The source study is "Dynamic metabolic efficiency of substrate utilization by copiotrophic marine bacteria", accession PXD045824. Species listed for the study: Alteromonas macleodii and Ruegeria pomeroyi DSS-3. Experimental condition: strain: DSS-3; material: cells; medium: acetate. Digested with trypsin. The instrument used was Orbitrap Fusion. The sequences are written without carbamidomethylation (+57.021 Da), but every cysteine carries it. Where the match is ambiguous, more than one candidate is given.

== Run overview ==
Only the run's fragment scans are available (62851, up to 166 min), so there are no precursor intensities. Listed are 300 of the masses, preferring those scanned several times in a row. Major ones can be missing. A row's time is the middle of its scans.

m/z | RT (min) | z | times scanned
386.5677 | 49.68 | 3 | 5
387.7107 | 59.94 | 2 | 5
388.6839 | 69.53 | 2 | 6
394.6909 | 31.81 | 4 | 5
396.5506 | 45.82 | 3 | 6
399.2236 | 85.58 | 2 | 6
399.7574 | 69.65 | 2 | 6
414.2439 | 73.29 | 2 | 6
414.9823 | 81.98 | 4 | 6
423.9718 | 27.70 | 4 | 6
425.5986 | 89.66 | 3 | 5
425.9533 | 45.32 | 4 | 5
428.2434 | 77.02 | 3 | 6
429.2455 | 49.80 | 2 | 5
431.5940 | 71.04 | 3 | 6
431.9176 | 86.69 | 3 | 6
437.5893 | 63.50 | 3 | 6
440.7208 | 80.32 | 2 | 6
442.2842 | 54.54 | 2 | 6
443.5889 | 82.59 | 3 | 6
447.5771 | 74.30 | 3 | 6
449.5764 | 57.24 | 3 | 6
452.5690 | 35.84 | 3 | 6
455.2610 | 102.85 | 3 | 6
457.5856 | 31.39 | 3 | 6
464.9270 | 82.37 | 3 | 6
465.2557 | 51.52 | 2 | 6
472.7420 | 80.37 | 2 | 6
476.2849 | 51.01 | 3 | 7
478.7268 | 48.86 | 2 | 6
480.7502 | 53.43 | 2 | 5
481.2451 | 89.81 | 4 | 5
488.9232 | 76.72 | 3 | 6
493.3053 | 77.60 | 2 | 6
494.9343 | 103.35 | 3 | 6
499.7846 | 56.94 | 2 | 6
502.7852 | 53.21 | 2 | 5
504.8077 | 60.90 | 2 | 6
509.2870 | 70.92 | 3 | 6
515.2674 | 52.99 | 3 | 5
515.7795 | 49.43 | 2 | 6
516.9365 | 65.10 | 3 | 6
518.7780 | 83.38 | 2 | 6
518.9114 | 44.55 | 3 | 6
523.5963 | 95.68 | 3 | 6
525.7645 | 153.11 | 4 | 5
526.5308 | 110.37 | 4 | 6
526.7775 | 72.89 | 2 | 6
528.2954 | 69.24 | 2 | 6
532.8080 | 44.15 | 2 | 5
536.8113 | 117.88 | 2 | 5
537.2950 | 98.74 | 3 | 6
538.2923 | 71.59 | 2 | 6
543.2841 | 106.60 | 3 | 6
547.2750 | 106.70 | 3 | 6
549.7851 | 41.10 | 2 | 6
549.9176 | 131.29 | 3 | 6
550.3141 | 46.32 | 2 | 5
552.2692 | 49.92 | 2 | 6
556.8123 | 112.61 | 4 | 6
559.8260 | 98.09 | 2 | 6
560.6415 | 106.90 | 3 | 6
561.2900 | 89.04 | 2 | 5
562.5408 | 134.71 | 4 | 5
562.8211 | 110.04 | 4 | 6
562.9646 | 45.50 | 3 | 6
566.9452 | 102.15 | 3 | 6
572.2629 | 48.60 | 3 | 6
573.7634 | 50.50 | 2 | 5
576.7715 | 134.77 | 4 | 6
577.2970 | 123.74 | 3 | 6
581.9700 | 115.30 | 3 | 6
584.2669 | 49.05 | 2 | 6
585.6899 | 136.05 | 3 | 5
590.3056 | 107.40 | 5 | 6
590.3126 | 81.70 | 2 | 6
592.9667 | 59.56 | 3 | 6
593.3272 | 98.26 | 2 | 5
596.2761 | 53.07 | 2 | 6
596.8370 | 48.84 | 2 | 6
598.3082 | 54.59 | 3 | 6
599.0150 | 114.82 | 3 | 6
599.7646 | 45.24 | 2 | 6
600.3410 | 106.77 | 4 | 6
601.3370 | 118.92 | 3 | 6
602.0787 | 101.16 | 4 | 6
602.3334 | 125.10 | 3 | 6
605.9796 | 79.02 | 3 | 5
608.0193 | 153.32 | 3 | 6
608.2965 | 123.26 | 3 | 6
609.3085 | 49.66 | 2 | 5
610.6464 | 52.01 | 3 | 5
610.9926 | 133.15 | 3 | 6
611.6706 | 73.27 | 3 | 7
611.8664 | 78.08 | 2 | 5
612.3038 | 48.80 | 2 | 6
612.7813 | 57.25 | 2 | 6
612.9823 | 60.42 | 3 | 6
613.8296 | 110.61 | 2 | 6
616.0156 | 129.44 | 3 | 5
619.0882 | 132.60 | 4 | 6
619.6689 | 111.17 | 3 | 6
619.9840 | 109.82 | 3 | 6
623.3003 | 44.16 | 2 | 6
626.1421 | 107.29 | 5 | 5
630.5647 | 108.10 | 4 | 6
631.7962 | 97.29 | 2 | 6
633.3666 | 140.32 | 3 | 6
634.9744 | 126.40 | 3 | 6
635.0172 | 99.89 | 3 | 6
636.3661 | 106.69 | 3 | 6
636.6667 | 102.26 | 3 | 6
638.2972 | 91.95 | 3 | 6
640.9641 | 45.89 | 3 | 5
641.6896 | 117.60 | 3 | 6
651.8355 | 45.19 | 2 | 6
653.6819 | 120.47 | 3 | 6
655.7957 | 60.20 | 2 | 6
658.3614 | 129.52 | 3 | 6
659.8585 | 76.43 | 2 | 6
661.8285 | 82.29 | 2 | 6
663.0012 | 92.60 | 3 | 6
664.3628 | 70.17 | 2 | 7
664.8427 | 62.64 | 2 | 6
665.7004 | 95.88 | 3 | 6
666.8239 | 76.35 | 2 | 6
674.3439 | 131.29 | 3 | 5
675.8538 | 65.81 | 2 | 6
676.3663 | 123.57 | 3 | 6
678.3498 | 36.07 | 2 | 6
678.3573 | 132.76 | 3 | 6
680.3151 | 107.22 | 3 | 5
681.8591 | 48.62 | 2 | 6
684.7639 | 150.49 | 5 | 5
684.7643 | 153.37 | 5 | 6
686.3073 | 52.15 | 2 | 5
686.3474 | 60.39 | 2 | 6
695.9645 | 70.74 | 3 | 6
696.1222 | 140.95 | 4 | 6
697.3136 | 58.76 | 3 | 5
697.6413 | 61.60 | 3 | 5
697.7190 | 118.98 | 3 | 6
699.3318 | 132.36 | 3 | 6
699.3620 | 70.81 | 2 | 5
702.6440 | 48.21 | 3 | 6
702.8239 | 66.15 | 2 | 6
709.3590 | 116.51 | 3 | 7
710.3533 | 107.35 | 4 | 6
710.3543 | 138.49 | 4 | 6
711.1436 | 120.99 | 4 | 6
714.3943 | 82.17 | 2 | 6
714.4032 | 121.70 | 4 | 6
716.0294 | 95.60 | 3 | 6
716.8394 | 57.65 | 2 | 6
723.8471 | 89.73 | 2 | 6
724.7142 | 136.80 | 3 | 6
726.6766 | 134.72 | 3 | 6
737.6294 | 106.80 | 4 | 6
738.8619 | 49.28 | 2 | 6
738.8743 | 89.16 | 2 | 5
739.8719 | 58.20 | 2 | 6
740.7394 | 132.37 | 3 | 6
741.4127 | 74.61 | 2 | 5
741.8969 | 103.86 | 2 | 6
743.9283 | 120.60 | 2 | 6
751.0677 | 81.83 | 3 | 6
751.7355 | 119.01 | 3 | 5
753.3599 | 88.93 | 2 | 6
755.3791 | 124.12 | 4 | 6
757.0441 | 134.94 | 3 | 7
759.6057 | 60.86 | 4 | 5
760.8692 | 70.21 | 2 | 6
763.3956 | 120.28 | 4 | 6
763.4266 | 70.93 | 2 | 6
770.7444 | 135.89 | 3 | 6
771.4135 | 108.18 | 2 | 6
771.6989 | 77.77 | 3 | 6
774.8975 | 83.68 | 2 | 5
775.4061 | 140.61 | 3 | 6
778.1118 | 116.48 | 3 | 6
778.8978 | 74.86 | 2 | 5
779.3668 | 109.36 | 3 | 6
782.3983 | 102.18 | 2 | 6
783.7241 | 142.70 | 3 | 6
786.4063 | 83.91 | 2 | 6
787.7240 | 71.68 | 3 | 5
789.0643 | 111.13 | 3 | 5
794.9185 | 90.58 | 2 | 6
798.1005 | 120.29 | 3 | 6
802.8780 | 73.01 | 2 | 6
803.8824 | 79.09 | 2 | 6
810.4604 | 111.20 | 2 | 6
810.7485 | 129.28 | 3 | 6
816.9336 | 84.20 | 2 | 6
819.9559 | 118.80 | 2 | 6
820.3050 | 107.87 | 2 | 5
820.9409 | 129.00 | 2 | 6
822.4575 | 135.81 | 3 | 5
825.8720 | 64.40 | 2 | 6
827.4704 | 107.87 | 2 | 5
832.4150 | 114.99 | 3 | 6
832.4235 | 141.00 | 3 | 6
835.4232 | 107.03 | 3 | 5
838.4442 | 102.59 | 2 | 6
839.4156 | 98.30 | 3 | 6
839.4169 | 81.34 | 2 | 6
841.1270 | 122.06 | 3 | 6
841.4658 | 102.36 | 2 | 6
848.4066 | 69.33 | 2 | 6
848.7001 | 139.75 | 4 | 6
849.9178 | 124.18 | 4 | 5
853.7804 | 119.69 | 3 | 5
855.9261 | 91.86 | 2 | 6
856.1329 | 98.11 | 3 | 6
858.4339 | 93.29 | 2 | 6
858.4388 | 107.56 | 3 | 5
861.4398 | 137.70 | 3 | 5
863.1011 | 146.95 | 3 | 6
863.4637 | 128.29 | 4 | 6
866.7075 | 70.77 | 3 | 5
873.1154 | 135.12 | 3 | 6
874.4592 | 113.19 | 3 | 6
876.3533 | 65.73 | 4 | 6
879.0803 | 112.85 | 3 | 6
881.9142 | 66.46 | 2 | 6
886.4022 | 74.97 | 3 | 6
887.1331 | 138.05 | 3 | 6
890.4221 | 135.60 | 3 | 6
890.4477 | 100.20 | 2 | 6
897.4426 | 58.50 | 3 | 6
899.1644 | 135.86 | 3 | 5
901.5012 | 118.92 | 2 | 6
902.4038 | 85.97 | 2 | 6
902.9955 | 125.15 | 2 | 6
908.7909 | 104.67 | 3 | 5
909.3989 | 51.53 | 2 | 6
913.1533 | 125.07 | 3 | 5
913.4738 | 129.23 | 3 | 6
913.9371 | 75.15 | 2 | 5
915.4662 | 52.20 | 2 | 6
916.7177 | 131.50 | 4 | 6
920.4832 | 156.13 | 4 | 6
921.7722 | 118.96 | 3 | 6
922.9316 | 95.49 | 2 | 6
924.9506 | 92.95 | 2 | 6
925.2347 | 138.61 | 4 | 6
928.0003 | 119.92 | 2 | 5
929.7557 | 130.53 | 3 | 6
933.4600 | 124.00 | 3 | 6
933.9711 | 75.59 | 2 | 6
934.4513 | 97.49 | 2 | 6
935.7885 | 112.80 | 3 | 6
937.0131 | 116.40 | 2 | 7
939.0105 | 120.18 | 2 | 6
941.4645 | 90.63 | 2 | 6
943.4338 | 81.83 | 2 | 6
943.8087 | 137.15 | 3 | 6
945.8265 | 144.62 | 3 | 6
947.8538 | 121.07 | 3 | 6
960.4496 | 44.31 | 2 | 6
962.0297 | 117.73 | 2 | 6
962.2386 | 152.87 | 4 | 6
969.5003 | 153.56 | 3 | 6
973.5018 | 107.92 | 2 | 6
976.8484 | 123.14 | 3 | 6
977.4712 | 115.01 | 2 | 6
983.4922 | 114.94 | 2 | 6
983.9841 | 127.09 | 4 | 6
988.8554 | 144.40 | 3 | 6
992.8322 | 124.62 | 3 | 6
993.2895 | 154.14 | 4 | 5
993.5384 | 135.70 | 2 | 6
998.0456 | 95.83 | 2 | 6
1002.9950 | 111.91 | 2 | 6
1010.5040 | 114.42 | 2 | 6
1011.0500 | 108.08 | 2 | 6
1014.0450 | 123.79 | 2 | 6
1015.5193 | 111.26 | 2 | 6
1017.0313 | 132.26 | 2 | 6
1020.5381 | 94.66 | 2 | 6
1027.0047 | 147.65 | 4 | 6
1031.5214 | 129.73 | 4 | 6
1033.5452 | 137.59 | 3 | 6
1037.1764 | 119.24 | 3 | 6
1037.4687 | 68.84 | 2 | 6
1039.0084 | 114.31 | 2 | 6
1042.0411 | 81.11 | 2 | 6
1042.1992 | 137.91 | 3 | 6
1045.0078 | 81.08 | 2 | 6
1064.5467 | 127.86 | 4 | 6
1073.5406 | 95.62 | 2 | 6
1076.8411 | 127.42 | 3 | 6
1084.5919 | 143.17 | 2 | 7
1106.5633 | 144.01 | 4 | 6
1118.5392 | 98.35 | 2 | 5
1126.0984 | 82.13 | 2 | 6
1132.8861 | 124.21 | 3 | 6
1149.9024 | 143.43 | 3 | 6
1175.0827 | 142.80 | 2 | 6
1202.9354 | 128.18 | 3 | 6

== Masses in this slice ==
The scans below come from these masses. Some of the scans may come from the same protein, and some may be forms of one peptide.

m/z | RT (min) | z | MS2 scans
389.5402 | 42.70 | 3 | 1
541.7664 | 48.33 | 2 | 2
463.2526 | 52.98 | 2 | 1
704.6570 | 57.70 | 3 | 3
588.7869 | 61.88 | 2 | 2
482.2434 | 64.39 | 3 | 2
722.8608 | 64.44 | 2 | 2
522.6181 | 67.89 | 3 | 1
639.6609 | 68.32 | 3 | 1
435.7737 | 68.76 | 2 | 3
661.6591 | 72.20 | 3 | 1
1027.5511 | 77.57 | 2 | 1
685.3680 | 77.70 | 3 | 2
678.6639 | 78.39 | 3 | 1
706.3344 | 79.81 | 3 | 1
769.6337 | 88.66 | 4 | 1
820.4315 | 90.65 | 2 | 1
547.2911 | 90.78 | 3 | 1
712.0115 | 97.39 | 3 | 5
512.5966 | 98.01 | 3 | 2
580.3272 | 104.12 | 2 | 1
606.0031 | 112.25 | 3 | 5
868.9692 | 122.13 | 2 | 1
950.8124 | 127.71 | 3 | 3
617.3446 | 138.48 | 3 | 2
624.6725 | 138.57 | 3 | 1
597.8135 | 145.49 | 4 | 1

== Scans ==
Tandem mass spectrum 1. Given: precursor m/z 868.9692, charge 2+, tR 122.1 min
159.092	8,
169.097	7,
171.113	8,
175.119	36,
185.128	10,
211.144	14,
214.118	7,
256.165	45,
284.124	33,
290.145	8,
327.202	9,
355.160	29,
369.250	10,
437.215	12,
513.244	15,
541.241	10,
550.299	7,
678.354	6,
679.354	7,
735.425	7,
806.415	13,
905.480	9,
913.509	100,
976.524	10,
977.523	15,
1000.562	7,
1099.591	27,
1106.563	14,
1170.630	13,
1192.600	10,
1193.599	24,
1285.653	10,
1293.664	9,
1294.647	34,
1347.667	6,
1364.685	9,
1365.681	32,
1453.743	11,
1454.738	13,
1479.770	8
Best hit: LGLPADAWPTAELLNR
Assignment confidence: 0.90
Other candidates: none
From: Lytic murein transglycosylase (SPO3226, Q5LNH9)
Fragment annotation:
913.51: y8
175.12: y1
284.12: internal PAD
355.16: internal PADA
1099.59: y9
1454.74: y13 M+1
1170.63: y10
806.42: b8-H2O
1453.74: y13
1285.65: y11
541.24: internal PADAW
159.09: immonium W
171.11: b2
550.30: y9++

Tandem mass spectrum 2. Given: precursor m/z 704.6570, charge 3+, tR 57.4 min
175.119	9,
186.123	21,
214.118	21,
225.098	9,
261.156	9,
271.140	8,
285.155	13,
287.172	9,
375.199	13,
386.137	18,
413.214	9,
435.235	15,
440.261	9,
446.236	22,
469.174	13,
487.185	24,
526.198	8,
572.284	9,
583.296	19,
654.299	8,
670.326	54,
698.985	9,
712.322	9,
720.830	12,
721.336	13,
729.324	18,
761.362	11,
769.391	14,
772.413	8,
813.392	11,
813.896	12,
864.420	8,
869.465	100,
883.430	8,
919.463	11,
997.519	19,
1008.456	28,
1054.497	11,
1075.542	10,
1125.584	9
Best hit: unknown

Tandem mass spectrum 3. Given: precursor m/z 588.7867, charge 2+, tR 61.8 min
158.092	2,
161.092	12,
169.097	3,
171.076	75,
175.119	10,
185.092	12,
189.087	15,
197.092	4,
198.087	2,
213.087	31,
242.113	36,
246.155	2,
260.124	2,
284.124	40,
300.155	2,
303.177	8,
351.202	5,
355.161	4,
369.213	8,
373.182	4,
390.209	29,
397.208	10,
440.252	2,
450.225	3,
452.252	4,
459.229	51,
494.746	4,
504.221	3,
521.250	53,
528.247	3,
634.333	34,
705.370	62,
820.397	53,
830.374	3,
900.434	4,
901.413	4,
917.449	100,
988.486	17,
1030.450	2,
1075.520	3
Best hit: TSAPDALMSGAR
Assignment confidence: 0.99
Other candidates: none
From: Lytic murein transglycosylase (SPO3226, Q5LNH9)
Fragment annotation:
917.45: y9
171.08: b2-H2O
705.37: y7
521.25: y5
820.40: y8
459.23: y9++
284.12: internal APD
242.11: b3-H2O
634.33: y6
213.09: internal PD
390.21: y4
988.49: y10
189.09: b2
185.09: internal PD-CO
161.09: a2
175.12: y1
397.21: internal PDAL
303.18: y3
494.75: y10++
355.16: internal APDA
373.18: y4-NH3
169.10: internal AP
504.22: y5-NH3
1075.52: y11
528.25: internal PDALM
450.23: y9-H2O++
260.12: b3
300.16: internal DAL
246.16: y2
158.09: y1-NH3

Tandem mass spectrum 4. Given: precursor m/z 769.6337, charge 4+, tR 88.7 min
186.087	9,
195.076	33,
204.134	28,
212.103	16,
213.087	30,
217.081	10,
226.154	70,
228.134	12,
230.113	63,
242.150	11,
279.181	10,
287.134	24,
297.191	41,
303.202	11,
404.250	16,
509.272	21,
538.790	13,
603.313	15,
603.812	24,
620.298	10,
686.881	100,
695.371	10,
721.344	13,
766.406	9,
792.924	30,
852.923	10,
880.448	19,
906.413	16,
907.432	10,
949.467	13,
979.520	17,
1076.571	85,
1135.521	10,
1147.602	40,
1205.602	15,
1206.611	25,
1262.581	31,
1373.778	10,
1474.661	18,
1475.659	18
Best hit: TQGANCDFKIQIDPDPKAPVNAYQTVGK
Assignment confidence: 0.99
Other candidates: none
From: Peptidase, M48 family (SPO0939, Q5LUW3)
Fragment annotation:
686.88: y13++
1076.57: y10
226.15: internal PK
230.11: b2
297.19: internal PKA
1147.60: y11
792.92: y15++
213.09: b2-NH3
204.13: y2
287.13: b3
509.27: internal PDPKA
880.45: y8
1475.66: b13-NH3 M+1
1474.66: b13-NH3
979.52: y9
404.25: y4
212.10: b2-H2O
538.79: y10++
949.47: y26+++
303.20: y3
242.15: internal IQ
695.37: y6
1135.52: b10
186.09: internal QG
766.41: y7

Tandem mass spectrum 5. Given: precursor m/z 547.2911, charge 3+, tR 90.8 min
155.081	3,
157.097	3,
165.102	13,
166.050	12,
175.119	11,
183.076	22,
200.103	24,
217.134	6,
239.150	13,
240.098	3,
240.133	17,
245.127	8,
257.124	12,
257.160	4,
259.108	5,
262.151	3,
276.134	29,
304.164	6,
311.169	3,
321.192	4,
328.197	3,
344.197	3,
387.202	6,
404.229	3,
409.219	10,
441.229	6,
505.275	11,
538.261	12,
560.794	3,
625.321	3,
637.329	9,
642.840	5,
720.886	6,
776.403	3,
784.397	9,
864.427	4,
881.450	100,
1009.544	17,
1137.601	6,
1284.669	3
Best hit: AQGVFQKPFVEFSR
Assignment confidence: 0.99
Other candidates: none
From: Lytic murein transglycosylase (SPO3226, Q5LNH9)
Fragment annotation:
881.45: y7
276.13: internal FQ
200.10: b2
183.08: b2-NH3
1009.54: y8
257.12: b3
538.26: y4
505.28: y8++
175.12: y1
409.22: y3
637.33: y5
784.40: y6
245.13: y2-NH3
304.16: internal GVF
720.89: y12++
441.23: y7++
1137.60: y9
642.84: y10++
864.43: y7-NH3
257.16: internal QK
262.15: y2
344.20: internal PFV
776.40: y13-NH3++
157.10: internal GV
240.10: b3-NH3
1284.67: y10
560.79: y9-NH3++
404.23: internal FQK

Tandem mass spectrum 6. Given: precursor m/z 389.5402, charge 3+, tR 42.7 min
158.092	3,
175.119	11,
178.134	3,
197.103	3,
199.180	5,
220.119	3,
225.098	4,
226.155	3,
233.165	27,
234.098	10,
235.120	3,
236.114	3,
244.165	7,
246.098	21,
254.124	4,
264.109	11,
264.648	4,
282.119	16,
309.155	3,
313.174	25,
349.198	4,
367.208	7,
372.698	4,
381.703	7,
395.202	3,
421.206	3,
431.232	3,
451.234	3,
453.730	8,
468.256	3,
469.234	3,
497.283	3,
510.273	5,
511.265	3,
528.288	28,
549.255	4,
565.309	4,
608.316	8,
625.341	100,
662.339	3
Best hit: FLGSHPPNAAR
Assignment confidence: 0.99
Other candidates: none
From: Peptidase, M48 family (SPO0939, Q5LUW3)
Fragment annotation:
625.34: y6
528.29: y5
233.17: a2
313.17: y6++
282.12: internal GSH
175.12: y1
264.11: internal GSH-H2O
453.73: y9++
608.32: y6-NH3
381.70: y7++
510.27: y10++
264.65: y5++
225.10: internal SH
431.23: y4
511.27: y5-NH3
235.12: internal HP
197.10: internal SH-CO
395.20: internal LGSH
158.09: y1-NH3
309.16: internal PPN

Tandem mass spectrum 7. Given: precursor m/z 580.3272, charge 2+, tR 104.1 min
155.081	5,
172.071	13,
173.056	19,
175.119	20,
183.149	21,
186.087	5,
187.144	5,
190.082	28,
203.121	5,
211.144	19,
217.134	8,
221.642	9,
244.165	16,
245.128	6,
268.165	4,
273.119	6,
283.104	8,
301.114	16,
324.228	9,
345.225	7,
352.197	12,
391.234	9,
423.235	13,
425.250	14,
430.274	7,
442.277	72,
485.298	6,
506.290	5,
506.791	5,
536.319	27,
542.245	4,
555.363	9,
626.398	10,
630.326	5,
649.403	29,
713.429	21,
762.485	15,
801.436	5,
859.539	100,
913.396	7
Best hit: N(+0.98)GQPLIIFTR
Assignment confidence: 0.95
Other candidates: none
From: Peptidase, M48 family (SPO0939, Q5LUW3)
Fragment annotation:
859.54: y7
649.40: y5
536.32: y4
183.15: internal PL-CO
175.12: y1
211.14: internal PL
173.06: b2
301.11: b3
762.49: y6
423.24: y3
324.23: internal PLI
283.10: b3-H2O
430.27: y7++
485.30: y8-H2O++
273.12: a3
186.09: internal GQ

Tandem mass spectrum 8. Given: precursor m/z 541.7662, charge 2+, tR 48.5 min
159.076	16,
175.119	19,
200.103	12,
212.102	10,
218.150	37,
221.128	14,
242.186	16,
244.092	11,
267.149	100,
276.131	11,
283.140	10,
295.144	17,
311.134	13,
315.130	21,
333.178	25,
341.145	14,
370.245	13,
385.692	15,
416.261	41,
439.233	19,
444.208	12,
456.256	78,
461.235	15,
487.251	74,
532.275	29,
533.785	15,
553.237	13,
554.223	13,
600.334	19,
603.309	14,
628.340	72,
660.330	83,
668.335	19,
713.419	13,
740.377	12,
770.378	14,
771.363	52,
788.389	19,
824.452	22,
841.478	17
Best hit: FFQGAAQDAK
Assignment confidence: 0.99
Other candidates: none
From: Lytic murein transglycosylase (SPO3226, Q5LNH9)
Fragment annotation:
267.15: a2
660.33: y7
771.36: y8-NH3
218.15: y2
532.28: y5
333.18: y3
315.13: internal AQD
788.39: y8
295.14: b2
385.69: y8-H2O++
461.24: y4
770.38: y8-H2O
603.31: y6
444.21: y4-NH3
200.10: internal AQ
244.09: internal QD
Apparently also in the isolation window: LKQILPNEK, charge 2, m/z 541.83; its peaks: b2 242.19, b3 370.25, y4 487.25, y5 600.33, y6 713.42, y7 841.48

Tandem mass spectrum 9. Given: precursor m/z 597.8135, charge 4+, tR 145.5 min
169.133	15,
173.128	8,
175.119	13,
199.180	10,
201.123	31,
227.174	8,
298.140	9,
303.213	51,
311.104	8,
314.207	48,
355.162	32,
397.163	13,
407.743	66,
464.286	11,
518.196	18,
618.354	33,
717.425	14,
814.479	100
Best hit: unknown

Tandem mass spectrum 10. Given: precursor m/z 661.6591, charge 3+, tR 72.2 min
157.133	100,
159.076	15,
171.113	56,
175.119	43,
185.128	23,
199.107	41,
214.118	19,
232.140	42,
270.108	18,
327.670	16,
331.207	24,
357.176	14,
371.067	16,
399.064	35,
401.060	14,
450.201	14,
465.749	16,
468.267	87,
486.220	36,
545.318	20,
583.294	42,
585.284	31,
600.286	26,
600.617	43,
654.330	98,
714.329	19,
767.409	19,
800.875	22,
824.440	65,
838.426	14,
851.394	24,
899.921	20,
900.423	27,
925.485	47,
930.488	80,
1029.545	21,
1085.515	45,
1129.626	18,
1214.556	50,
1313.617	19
Best hit: AIPTGTEVECTGIADHVGR
Assignment confidence: 0.99
Other candidates: none
From: Thioesterase family protein (SPO3017, Q5LP35)
Fragment annotation:
157.13: a2
654.33: y6
468.27: y4
824.44: y8
171.11: internal GI
1214.56: y11
925.49: y9
1085.52: y10
175.12: y1
600.62: y17+++ M+1
583.29: y5
232.14: y2
199.11: internal PT
486.22: internal PTGTE
585.28: internal PTGTEV
900.42: y17++ M+1
600.29: y17+++
851.39: y16++
331.21: y3
185.13: b2
800.88: y15++
899.92: y17++
1313.62: y12
767.41: y7
327.67: y6++
159.08: internal TG
357.18: internal PTGT

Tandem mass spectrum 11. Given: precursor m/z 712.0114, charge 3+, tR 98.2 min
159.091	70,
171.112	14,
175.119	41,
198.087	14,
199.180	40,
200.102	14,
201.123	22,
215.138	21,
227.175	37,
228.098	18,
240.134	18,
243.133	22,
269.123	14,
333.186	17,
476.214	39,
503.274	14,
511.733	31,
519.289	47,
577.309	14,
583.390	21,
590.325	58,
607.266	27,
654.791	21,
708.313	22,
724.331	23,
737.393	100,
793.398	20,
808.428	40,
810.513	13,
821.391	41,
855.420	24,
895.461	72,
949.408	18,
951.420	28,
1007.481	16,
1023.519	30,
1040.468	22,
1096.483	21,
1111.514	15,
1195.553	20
Best hit: VPDSPPMSASAAQSAFASVSAR
Assignment confidence: 0.90
Other candidates: none
From: Peptidase, M48 family (SPO0939, Q5LUW3)
Fragment annotation:
737.39: y7
895.46: y9
590.33: y6
519.29: y5
175.12: y1
808.43: y8
1023.52: y10
951.42: b10-H2O
724.33: b7
1040.47: b11
333.19: y3
1111.51: b12
200.10: internal AQ

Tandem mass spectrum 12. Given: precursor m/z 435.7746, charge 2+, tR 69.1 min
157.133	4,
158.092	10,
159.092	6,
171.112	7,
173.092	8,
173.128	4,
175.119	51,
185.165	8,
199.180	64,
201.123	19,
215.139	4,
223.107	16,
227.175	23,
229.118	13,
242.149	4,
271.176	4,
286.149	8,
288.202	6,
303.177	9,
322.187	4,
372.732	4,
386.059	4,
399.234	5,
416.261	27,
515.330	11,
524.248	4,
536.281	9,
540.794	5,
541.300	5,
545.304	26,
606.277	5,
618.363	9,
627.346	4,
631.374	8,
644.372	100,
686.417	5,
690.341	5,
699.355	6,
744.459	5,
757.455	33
Best hit: ILVELQR
Assignment confidence: 0.90
Other candidates: none
From: Transcriptional regulator, AsnC family (SPO2631, Q5LQ65)
Fragment annotation:
644.37: y5
199.18: a2
175.12: y1
757.46: y6
416.26: y3
545.30: y4
227.18: b2
201.12: internal VE-CO
229.12: internal VE
158.09: y1-NH3
303.18: y2
286.15: y2-NH3
399.23: y3-NH3
627.35: y5-NH3
242.15: internal LQ

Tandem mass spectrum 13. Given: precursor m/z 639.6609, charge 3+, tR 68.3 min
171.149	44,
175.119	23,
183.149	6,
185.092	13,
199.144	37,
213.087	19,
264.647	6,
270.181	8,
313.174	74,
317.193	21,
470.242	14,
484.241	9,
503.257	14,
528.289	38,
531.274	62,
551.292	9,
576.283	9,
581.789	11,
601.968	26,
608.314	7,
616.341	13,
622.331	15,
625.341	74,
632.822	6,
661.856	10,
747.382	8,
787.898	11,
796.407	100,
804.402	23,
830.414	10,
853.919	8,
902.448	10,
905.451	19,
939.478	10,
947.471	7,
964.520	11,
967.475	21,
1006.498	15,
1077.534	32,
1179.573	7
Relative to scan 6, this peptide measures about 750.36 Da heavier. Recurring here: scan 6's y1, y5, y5++, y6 and y6++.
Best hit: IPDPGDRFLGSHPPNAAR
Assignment confidence: 0.90
Other candidates: none
From: Peptidase, M48 family (SPO0939, Q5LUW3)
Fragment annotation:
796.41: y15++
625.34: y6
313.17: y6++
531.27: y15+++
528.29: y5
601.97: y17+++
175.12: y1
317.19: y3
213.09: internal PD
185.09: internal PD-CO
787.90: y15-NH3++
902.45: y17++
661.86: y12++
853.92: y16++
608.31: y6-NH3
264.65: y5++
183.15: a2
Apparently also in the isolation window: VVATTGMIADAAR, charge 2, m/z 638.34; its peaks: b2 199.14, b3 270.18, y5 503.26, y6 616.34, y7 747.38, y8 804.40, y9 905.45, y10 1006.50, y11 1077.53

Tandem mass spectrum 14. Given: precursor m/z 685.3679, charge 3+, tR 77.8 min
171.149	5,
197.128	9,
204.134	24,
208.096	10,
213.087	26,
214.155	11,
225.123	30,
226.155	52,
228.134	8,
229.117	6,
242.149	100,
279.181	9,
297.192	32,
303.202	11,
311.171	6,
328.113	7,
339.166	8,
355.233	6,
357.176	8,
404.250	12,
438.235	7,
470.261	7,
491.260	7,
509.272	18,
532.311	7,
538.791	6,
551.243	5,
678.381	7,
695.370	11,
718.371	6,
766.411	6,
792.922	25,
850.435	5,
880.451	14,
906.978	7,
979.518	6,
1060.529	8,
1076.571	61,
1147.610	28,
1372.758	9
Relative to scan 4, the neutral mass is about 1021.42 Da lighter. The peaks in common include scan 4's y6, y7, y8, y9, y10, y10++, y11 and y15++.
Best hit: IQIDPDPKAPVNAYQTVGK
Assignment confidence: 0.99
Other candidates: none
From: Peptidase, M48 family (SPO0939, Q5LUW3)
Fragment annotation:
242.15: b2
1076.57: y10
226.16: internal PK
297.19: internal PKA
225.12: b2-NH3
1147.61: y11
213.09: internal DP
792.92: y15++
204.13: y2
509.27: internal PDPKA
880.45: y8
404.25: y4
214.16: a2
303.20: y3
695.37: y6
197.13: internal PV
1372.76: y13
357.18: internal QID
438.24: internal PDPK
532.31: y5
470.26: b4
328.11: internal DPD
906.98: y17++
766.41: y7
229.12: internal ID
311.17: internal PVN
355.23: b3
538.79: y10++
979.52: y9
850.44: y16++

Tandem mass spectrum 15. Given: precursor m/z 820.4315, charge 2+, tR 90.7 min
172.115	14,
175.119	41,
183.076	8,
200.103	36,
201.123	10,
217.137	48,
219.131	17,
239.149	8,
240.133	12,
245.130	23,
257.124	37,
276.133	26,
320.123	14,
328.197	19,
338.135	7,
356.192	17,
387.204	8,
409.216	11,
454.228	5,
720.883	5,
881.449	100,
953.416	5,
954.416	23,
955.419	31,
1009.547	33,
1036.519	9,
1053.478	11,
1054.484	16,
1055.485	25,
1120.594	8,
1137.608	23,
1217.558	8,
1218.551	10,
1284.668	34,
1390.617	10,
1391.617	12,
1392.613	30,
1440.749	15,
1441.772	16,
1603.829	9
The same neutral mass as scan 5, at another charge and at about the same time. Recurring here: that scan's b3, y1, y3, y7, y8, y9, y10 and y12++.
Best hit: AQGVFQKPFVEFSR
Assignment confidence: 0.99
Other candidates: none
From: Lytic murein transglycosylase (SPO3226, Q5LNH9)
Fragment annotation:
881.45: y7
175.12: y1
257.12: b3
200.10: b2
1284.67: y10
1009.55: y8
276.13: internal FQ
1137.61: y9
245.13: internal PF
328.20: a4
356.19: b4
1440.75: y12
409.22: y3
183.08: b2-NH3
720.88: y12++

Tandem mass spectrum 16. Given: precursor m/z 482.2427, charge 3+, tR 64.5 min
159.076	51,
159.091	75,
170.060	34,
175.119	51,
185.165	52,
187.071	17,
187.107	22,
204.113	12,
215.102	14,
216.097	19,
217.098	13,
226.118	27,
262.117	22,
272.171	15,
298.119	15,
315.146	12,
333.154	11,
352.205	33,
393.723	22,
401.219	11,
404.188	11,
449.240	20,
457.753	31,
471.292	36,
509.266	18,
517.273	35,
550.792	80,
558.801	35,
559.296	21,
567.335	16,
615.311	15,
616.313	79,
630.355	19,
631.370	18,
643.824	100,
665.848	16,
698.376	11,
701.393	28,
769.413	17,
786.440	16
Best hit: SAGEWQAMGVRPR
Assignment confidence: 0.99
Other candidates: none
From: Lytic murein transglycosylase (SPO3226, Q5LNH9)
Fragment annotation:
643.82: y11++
550.79: y9++
159.09: immonium W
175.12: y1
159.08: b2
457.75: y8++
393.72: y7++
449.24: y8-NH3++
216.10: b3
769.41: y7-NH3
187.07: internal GE
786.44: y7
567.34: y5-NH3
615.31: y10++
272.17: y2
315.15: internal WQ
698.38: y6-NH3

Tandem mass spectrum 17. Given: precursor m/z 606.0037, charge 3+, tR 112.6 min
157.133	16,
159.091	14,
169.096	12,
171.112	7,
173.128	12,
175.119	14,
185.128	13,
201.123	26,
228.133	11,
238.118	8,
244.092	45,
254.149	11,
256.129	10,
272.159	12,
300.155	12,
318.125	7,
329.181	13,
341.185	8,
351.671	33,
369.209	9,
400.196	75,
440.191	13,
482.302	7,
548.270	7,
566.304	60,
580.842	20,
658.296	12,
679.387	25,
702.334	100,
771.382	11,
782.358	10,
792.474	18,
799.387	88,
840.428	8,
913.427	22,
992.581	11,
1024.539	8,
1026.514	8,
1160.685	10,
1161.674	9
Best hit: AGDLADLPASLILPQGHK
Assignment confidence: 0.90
Other candidates: none
From: Lytic murein transglycosylase (SPO3226, Q5LNH9)
Fragment annotation:
566.30: y5
244.09: b3
679.39: y6
580.84: y11++
792.47: y7
300.16: internal DLA
992.58: y9
1160.69: y11
256.13: internal PAS
1024.54: b11
238.12: internal PAS-H2O
Apparently also in the isolation window: IGTMWSIINPPGCVNR, charge 3, m/z 605.64; its peaks: b2 171.11, y1 175.12, b3 272.16, y6 702.33, y7 799.39, y8 913.43, y9 1026.51

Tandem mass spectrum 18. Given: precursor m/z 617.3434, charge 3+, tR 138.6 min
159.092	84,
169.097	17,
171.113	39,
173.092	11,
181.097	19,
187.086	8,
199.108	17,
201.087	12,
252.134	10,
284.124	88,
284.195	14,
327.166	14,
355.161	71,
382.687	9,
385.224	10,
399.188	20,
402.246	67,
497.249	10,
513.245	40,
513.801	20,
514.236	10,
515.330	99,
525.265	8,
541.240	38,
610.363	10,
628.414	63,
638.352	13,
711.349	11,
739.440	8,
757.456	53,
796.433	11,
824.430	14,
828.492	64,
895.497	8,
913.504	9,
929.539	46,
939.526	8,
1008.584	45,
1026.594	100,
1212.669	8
Compared with scan 1, this peptide measures about 113.08 Da heavier. Recurring here: that scan's b2. Shifted by that mass: that scan's y8 to 1026.59 (y9 here), y9 to 1212.67 (y10 here).
Best hit: LGLPADAWPTAELLNRL
Assignment confidence: 0.99
Other candidates: none
From: Lytic murein transglycosylase (SPO3226, Q5LNH9)
Fragment annotation:
1026.59: y9
515.33: y4
284.12: internal PAD
159.09: immonium W
355.16: internal PADA
402.25: y3
828.49: y7
628.41: y5
757.46: y6
929.54: y8
1008.58: y9-H2O
171.11: b2
541.24: internal PADAW
513.80: y9++
399.19: internal PTAE
181.10: internal PT-H2O
199.11: internal PT
169.10: internal PA
284.20: b3
824.43: b8
638.35: b7
201.09: internal AE
796.43: a8
173.09: internal TA
385.22: y3-NH3
1212.67: y10
739.44: y6-H2O

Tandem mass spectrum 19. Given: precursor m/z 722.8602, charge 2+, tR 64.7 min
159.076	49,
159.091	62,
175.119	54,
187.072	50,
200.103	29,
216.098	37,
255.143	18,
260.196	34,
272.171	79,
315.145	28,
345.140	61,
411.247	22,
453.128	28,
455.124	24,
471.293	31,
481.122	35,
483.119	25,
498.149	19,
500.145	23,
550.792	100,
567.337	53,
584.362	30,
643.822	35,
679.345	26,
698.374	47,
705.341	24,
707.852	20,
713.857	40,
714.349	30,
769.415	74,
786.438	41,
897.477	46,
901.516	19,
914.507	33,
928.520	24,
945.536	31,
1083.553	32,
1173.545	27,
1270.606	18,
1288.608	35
The same neutral mass as scan 16, at another charge and at about the same time. Recurring here: scan 16's b2, b3, y1, y2, y7, y9++ and y11++.
Best hit: SAGEWQAMGVRPR
Assignment confidence: 0.99
Other candidates: none
From: Lytic murein transglycosylase (SPO3226, Q5LNH9)
Fragment annotation:
550.79: y9++
272.17: y2
769.42: y7-NH3
159.09: immonium W
345.14: b4
175.12: y1
567.34: y5-NH3
187.07: internal GE
159.08: b2
698.37: y6-NH3
897.48: y8-NH3
786.44: y7
713.86: precursor-H2O++
216.10: b3
643.82: y11++
914.51: y8
1083.55: y9-NH3
714.35: precursor-NH3++
584.36: y5
200.10: internal QA
315.15: internal WQ
1173.55: b11
679.35: y12++
411.25: y3-NH3
255.14: y2-NH3
1270.61: b12

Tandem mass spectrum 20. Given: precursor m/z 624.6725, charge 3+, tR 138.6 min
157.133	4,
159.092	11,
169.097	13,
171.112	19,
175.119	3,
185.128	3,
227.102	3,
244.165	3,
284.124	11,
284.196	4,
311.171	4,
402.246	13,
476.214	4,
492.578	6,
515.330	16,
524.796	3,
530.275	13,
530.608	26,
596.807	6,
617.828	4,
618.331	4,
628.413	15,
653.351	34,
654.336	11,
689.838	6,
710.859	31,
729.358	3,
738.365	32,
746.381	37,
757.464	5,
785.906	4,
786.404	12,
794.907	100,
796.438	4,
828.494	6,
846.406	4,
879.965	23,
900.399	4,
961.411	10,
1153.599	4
Best hit: unassigned

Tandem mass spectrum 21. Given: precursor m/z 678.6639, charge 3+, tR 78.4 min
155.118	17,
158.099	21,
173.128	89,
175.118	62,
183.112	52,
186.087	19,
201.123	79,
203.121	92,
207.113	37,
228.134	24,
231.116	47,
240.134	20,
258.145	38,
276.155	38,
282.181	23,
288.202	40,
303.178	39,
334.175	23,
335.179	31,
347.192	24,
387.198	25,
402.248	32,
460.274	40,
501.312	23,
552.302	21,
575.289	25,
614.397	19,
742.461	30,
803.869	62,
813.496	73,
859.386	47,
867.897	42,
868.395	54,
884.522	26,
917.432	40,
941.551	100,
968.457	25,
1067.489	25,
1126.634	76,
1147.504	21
Best hit: VTVQSENPDRDFADLAEK
Assignment confidence: 0.90
Other candidates: none
From: Glutamine amidotransferase, class II (SPO1576, Q5LT38)
Fragment annotation:
173.13: a2
201.12: b2
803.87: y14++
868.40: y15++ M+1
183.11: b2-H2O
859.39: y15-NH3++
867.90: y15++
917.43: y16++
460.27: y4
258.15: y2-H2O
276.16: y2
347.19: y3
282.18: b3-H2O
Apparently also in the isolation window: MVGQGAAQLVVGAR, charge 2, m/z 678.88; its peaks: y1 175.12, b2 231.12, y3 303.18, y5 501.31, y6 614.40, y8 813.50, y10 941.55, y12 1126.63

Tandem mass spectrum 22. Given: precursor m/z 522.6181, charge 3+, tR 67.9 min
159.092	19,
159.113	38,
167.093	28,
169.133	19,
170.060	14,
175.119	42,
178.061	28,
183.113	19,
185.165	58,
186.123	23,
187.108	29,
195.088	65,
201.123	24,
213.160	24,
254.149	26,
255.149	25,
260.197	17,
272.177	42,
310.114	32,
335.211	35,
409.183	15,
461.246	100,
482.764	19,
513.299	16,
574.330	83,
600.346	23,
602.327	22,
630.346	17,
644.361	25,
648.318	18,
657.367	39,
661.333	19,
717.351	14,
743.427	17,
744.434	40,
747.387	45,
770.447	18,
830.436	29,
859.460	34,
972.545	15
Best hit: GHDVGKIDGILGAGTR
Assignment confidence: 0.99
Other candidates: none
From: Lytic murein transglycosylase (SPO3226, Q5LNH9)
Fragment annotation:
461.25: y5
574.33: y6
195.09: b2
175.12: y1
744.43: y8
859.46: y9
310.11: b3
167.09: a2
186.12: internal GK
409.18: b4
972.55: y10

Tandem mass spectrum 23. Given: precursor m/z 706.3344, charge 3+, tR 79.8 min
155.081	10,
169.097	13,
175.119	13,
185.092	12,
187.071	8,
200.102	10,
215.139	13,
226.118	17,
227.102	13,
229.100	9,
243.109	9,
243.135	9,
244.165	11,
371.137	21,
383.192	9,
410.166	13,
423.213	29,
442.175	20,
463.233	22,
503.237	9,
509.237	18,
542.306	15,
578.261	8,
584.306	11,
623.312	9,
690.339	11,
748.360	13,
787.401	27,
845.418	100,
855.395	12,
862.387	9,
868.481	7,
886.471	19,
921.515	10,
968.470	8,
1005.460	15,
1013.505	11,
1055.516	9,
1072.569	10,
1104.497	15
Best hit: LEGGQVYDAGNPAPGLDGAGMK
Assignment confidence: 0.90
Other candidates: none
From: Lytic murein transglycosylase (SPO3226, Q5LNH9)
Fragment annotation:
845.42: y9
423.21: y9++
463.23: y5
226.12: internal APG
1104.50: b11
748.36: y8
215.14: a2
584.31: b6
1013.51: y11
383.19: internal PGLD
243.11: internal GGQ
862.39: b8
243.14: b2
578.26: y6

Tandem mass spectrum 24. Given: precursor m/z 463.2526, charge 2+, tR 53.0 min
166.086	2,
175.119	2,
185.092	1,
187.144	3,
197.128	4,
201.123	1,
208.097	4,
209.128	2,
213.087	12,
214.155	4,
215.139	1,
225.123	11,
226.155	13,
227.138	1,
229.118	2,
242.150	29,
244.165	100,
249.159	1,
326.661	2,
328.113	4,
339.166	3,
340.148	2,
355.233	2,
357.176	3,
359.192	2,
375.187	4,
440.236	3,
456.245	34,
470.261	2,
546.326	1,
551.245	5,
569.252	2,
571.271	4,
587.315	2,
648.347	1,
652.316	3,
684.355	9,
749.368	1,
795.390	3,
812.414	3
Compared with scan 14, the neutral mass is about 1128.59 Da lighter. Shared peaks include scan 14's b2, b3 and b4. Shifted by that mass: scan 14's y13 to 244.17 (y2 here).
Best hit: IQIDPDPK
Assignment confidence: 0.99
Other candidates: none
From: Peptidase, M48 family (SPO0939, Q5LUW3)
Fragment annotation:
244.17: y2
456.25: y4
242.15: b2
226.16: y2-H2O
213.09: internal DP
225.12: b2-NH3
684.36: y6
328.11: internal DPD
571.27: y5
214.16: a2
795.39: y7-NH3
357.18: internal QID
812.41: y7
229.12: internal ID
470.26: b4
355.23: b3
359.19: y3
185.09: internal DP-CO
201.12: internal ID-CO
227.14: y2-NH3

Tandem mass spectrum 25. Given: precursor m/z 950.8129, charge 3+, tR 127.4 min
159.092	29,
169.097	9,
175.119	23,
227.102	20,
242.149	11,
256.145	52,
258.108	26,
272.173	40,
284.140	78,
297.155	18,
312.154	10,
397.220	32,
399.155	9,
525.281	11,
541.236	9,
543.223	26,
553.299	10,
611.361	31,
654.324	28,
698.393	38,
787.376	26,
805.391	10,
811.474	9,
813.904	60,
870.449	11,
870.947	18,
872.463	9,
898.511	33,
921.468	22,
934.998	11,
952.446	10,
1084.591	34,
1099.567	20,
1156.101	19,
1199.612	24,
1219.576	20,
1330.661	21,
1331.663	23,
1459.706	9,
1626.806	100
Best hit: AGEPWLQEVTLPAQMDWSLSGPGKPR
Assignment confidence: 0.99
Other candidates: none
From: Lytic murein transglycosylase (SPO3226, Q5LNH9)
Fragment annotation:
1626.81: y15
284.14: internal PW
813.90: y15++
256.15: internal PW-CO
272.17: y2
698.39: y7
1084.59: y10
898.51: y9
397.22: internal PWL
611.36: y6
159.09: immonium W
654.32: b6
258.11: b3
543.22: internal PAQMD
1199.61: y11
175.12: y1
1331.66: y12 M+1
1330.66: y12
227.10: internal EP
870.95: y16++ M+1
297.16: internal PAQ
870.45: y16++
242.15: internal LQ
525.28: internal PWLQ
805.39: y15-NH3++
541.24: b5
811.47: y8
169.10: internal PA

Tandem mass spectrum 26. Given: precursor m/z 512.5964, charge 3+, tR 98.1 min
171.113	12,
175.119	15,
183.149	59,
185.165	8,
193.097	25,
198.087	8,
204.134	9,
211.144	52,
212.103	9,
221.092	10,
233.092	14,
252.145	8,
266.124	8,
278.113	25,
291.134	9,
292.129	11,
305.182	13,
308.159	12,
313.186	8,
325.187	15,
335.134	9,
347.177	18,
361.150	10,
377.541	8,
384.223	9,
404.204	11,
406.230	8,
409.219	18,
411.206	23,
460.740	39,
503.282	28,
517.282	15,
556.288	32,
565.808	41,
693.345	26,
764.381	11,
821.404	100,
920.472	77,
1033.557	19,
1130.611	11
Best hit: AGYNPLVGAHFFSR
Assignment confidence: 0.99
Other candidates: none
From: Peptidase, M48 family (SPO0939, Q5LUW3)
Fragment annotation:
821.40: y7
920.47: y8
183.15: internal PL-CO
211.14: internal PL
565.81: y10++
460.74: y8++
556.29: y4
693.35: y5
193.10: internal GY-CO
278.11: internal YN
411.21: y7++
1033.56: y9
347.18: y5++
409.22: y3
517.28: y9++
325.19: internal NPL
175.12: y1
764.38: y6
292.13: b3
1130.61: y10
221.09: internal GY
335.13: internal GYN
212.10: internal NP
266.12: internal GAH

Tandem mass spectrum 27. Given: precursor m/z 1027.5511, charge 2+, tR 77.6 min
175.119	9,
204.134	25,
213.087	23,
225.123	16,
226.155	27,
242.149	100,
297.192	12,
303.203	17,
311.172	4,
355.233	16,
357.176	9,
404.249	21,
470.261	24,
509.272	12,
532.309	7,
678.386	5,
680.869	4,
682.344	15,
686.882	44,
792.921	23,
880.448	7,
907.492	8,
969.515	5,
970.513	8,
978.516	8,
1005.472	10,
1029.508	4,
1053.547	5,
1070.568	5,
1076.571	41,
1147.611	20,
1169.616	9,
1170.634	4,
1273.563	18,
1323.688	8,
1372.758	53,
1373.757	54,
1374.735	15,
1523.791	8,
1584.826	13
Same neutral mass as scan 14, in a different charge state and at about the same time. The peaks in common include scan 14's y3, y4, y5, y8, y10, y11, y13 and y15++.
Best hit: IQIDPDPKAPVNAYQTVGK
Assignment confidence: 0.99
Other candidates: none
From: Peptidase, M48 family (SPO0939, Q5LUW3)
Fragment annotation:
242.15: b2
1373.76: y13 M+1
1372.76: y13
686.88: y13++
1076.57: y10
226.16: internal PK
204.13: y2
470.26: b4
213.09: internal DP
792.92: y15++
404.25: y4
1147.61: y11
303.20: y3
225.12: b2-NH3
355.23: b3
682.34: b6
1584.83: y15
509.27: internal PDPKA
297.19: internal PKA
357.18: internal QID
978.52: b9
907.49: b8
880.45: y8
532.31: y5
311.17: internal PVN

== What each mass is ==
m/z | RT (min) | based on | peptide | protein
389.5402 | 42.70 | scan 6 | FLGSHPPNAAR | Peptidase, M48 family (Q5LUW3)
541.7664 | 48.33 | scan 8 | FFQGAAQDAK | Lytic murein transglycosylase (Q5LNH9)
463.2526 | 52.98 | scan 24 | IQIDPDPK | Peptidase, M48 family (Q5LUW3)
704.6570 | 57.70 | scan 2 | unassigned | -
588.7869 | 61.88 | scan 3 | TSAPDALMSGAR | Lytic murein transglycosylase (Q5LNH9)
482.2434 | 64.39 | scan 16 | SAGEWQAMGVRPR | Lytic murein transglycosylase (Q5LNH9)
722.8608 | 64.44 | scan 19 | SAGEWQAMGVRPR | Lytic murein transglycosylase (Q5LNH9)
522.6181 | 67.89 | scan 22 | GHDVGKIDGILGAGTR | Lytic murein transglycosylase (Q5LNH9)
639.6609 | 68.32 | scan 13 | IPDPGDRFLGSHPPNAAR | Peptidase, M48 family (Q5LUW3)
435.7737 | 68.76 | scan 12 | ILVELQR | Transcriptional regulator, AsnC family (Q5LQ65)
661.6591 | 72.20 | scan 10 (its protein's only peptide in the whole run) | AIPTGTEVECTGIADHVGR | Thioesterase family protein (Q5LP35) (rests on one peptide)
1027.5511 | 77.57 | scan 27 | IQIDPDPKAPVNAYQTVGK | Peptidase, M48 family (Q5LUW3)
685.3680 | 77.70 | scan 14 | IQIDPDPKAPVNAYQTVGK | Peptidase, M48 family (Q5LUW3)
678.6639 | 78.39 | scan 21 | VTVQSENPDRDFADLAEK | Glutamine amidotransferase, class II (Q5LT38)
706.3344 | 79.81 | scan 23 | LEGGQVYDAGNPAPGLDGAGMK | Lytic murein transglycosylase (Q5LNH9)
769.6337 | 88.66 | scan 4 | TQGANCDFKIQIDPDPKAPVNAYQTVGK | Peptidase, M48 family (Q5LUW3)
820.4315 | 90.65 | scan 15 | AQGVFQKPFVEFSR | Lytic murein transglycosylase (Q5LNH9)
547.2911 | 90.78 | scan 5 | AQGVFQKPFVEFSR | Lytic murein transglycosylase (Q5LNH9)
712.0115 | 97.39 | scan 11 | VPDSPPMSASAAQSAFASVSAR | Peptidase, M48 family (Q5LUW3)
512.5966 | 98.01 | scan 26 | AGYNPLVGAHFFSR | Peptidase, M48 family (Q5LUW3)
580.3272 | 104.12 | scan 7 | N(+0.98)GQPLIIFTR | Peptidase, M48 family (Q5LUW3)
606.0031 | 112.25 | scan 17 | AGDLADLPASLILPQGHK | Lytic murein transglycosylase (Q5LNH9)
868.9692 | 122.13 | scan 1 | LGLPADAWPTAELLNR | Lytic murein transglycosylase (Q5LNH9)
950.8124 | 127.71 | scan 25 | AGEPWLQEVTLPAQMDWSLSGPGKPR | Lytic murein transglycosylase (Q5LNH9)
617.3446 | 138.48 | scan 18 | LGLPADAWPTAELLNRL | Lytic murein transglycosylase (Q5LNH9)
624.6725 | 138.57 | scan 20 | unassigned | -
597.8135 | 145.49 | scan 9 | unassigned | -

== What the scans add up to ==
- Scans 1, 3, 5, 8, 15, 16, 17, 18, 19, 22, 23 and 25: 10 peptides of Lytic murein transglycosylase (SPO3226, Q5LNH9). These scans cover residues 49-58, 65-78, 206-217, 226-282, 315-336, 346-361 and 371-387 of its 387 residues.
- Scans 4, 6, 7, 11, 13, 14, 24, 26 and 27: 8 peptides of Peptidase, M48 family (SPO0939, Q5LUW3). These scans cover residues 31-52, 65-102 and 192-223 of its 238 residues.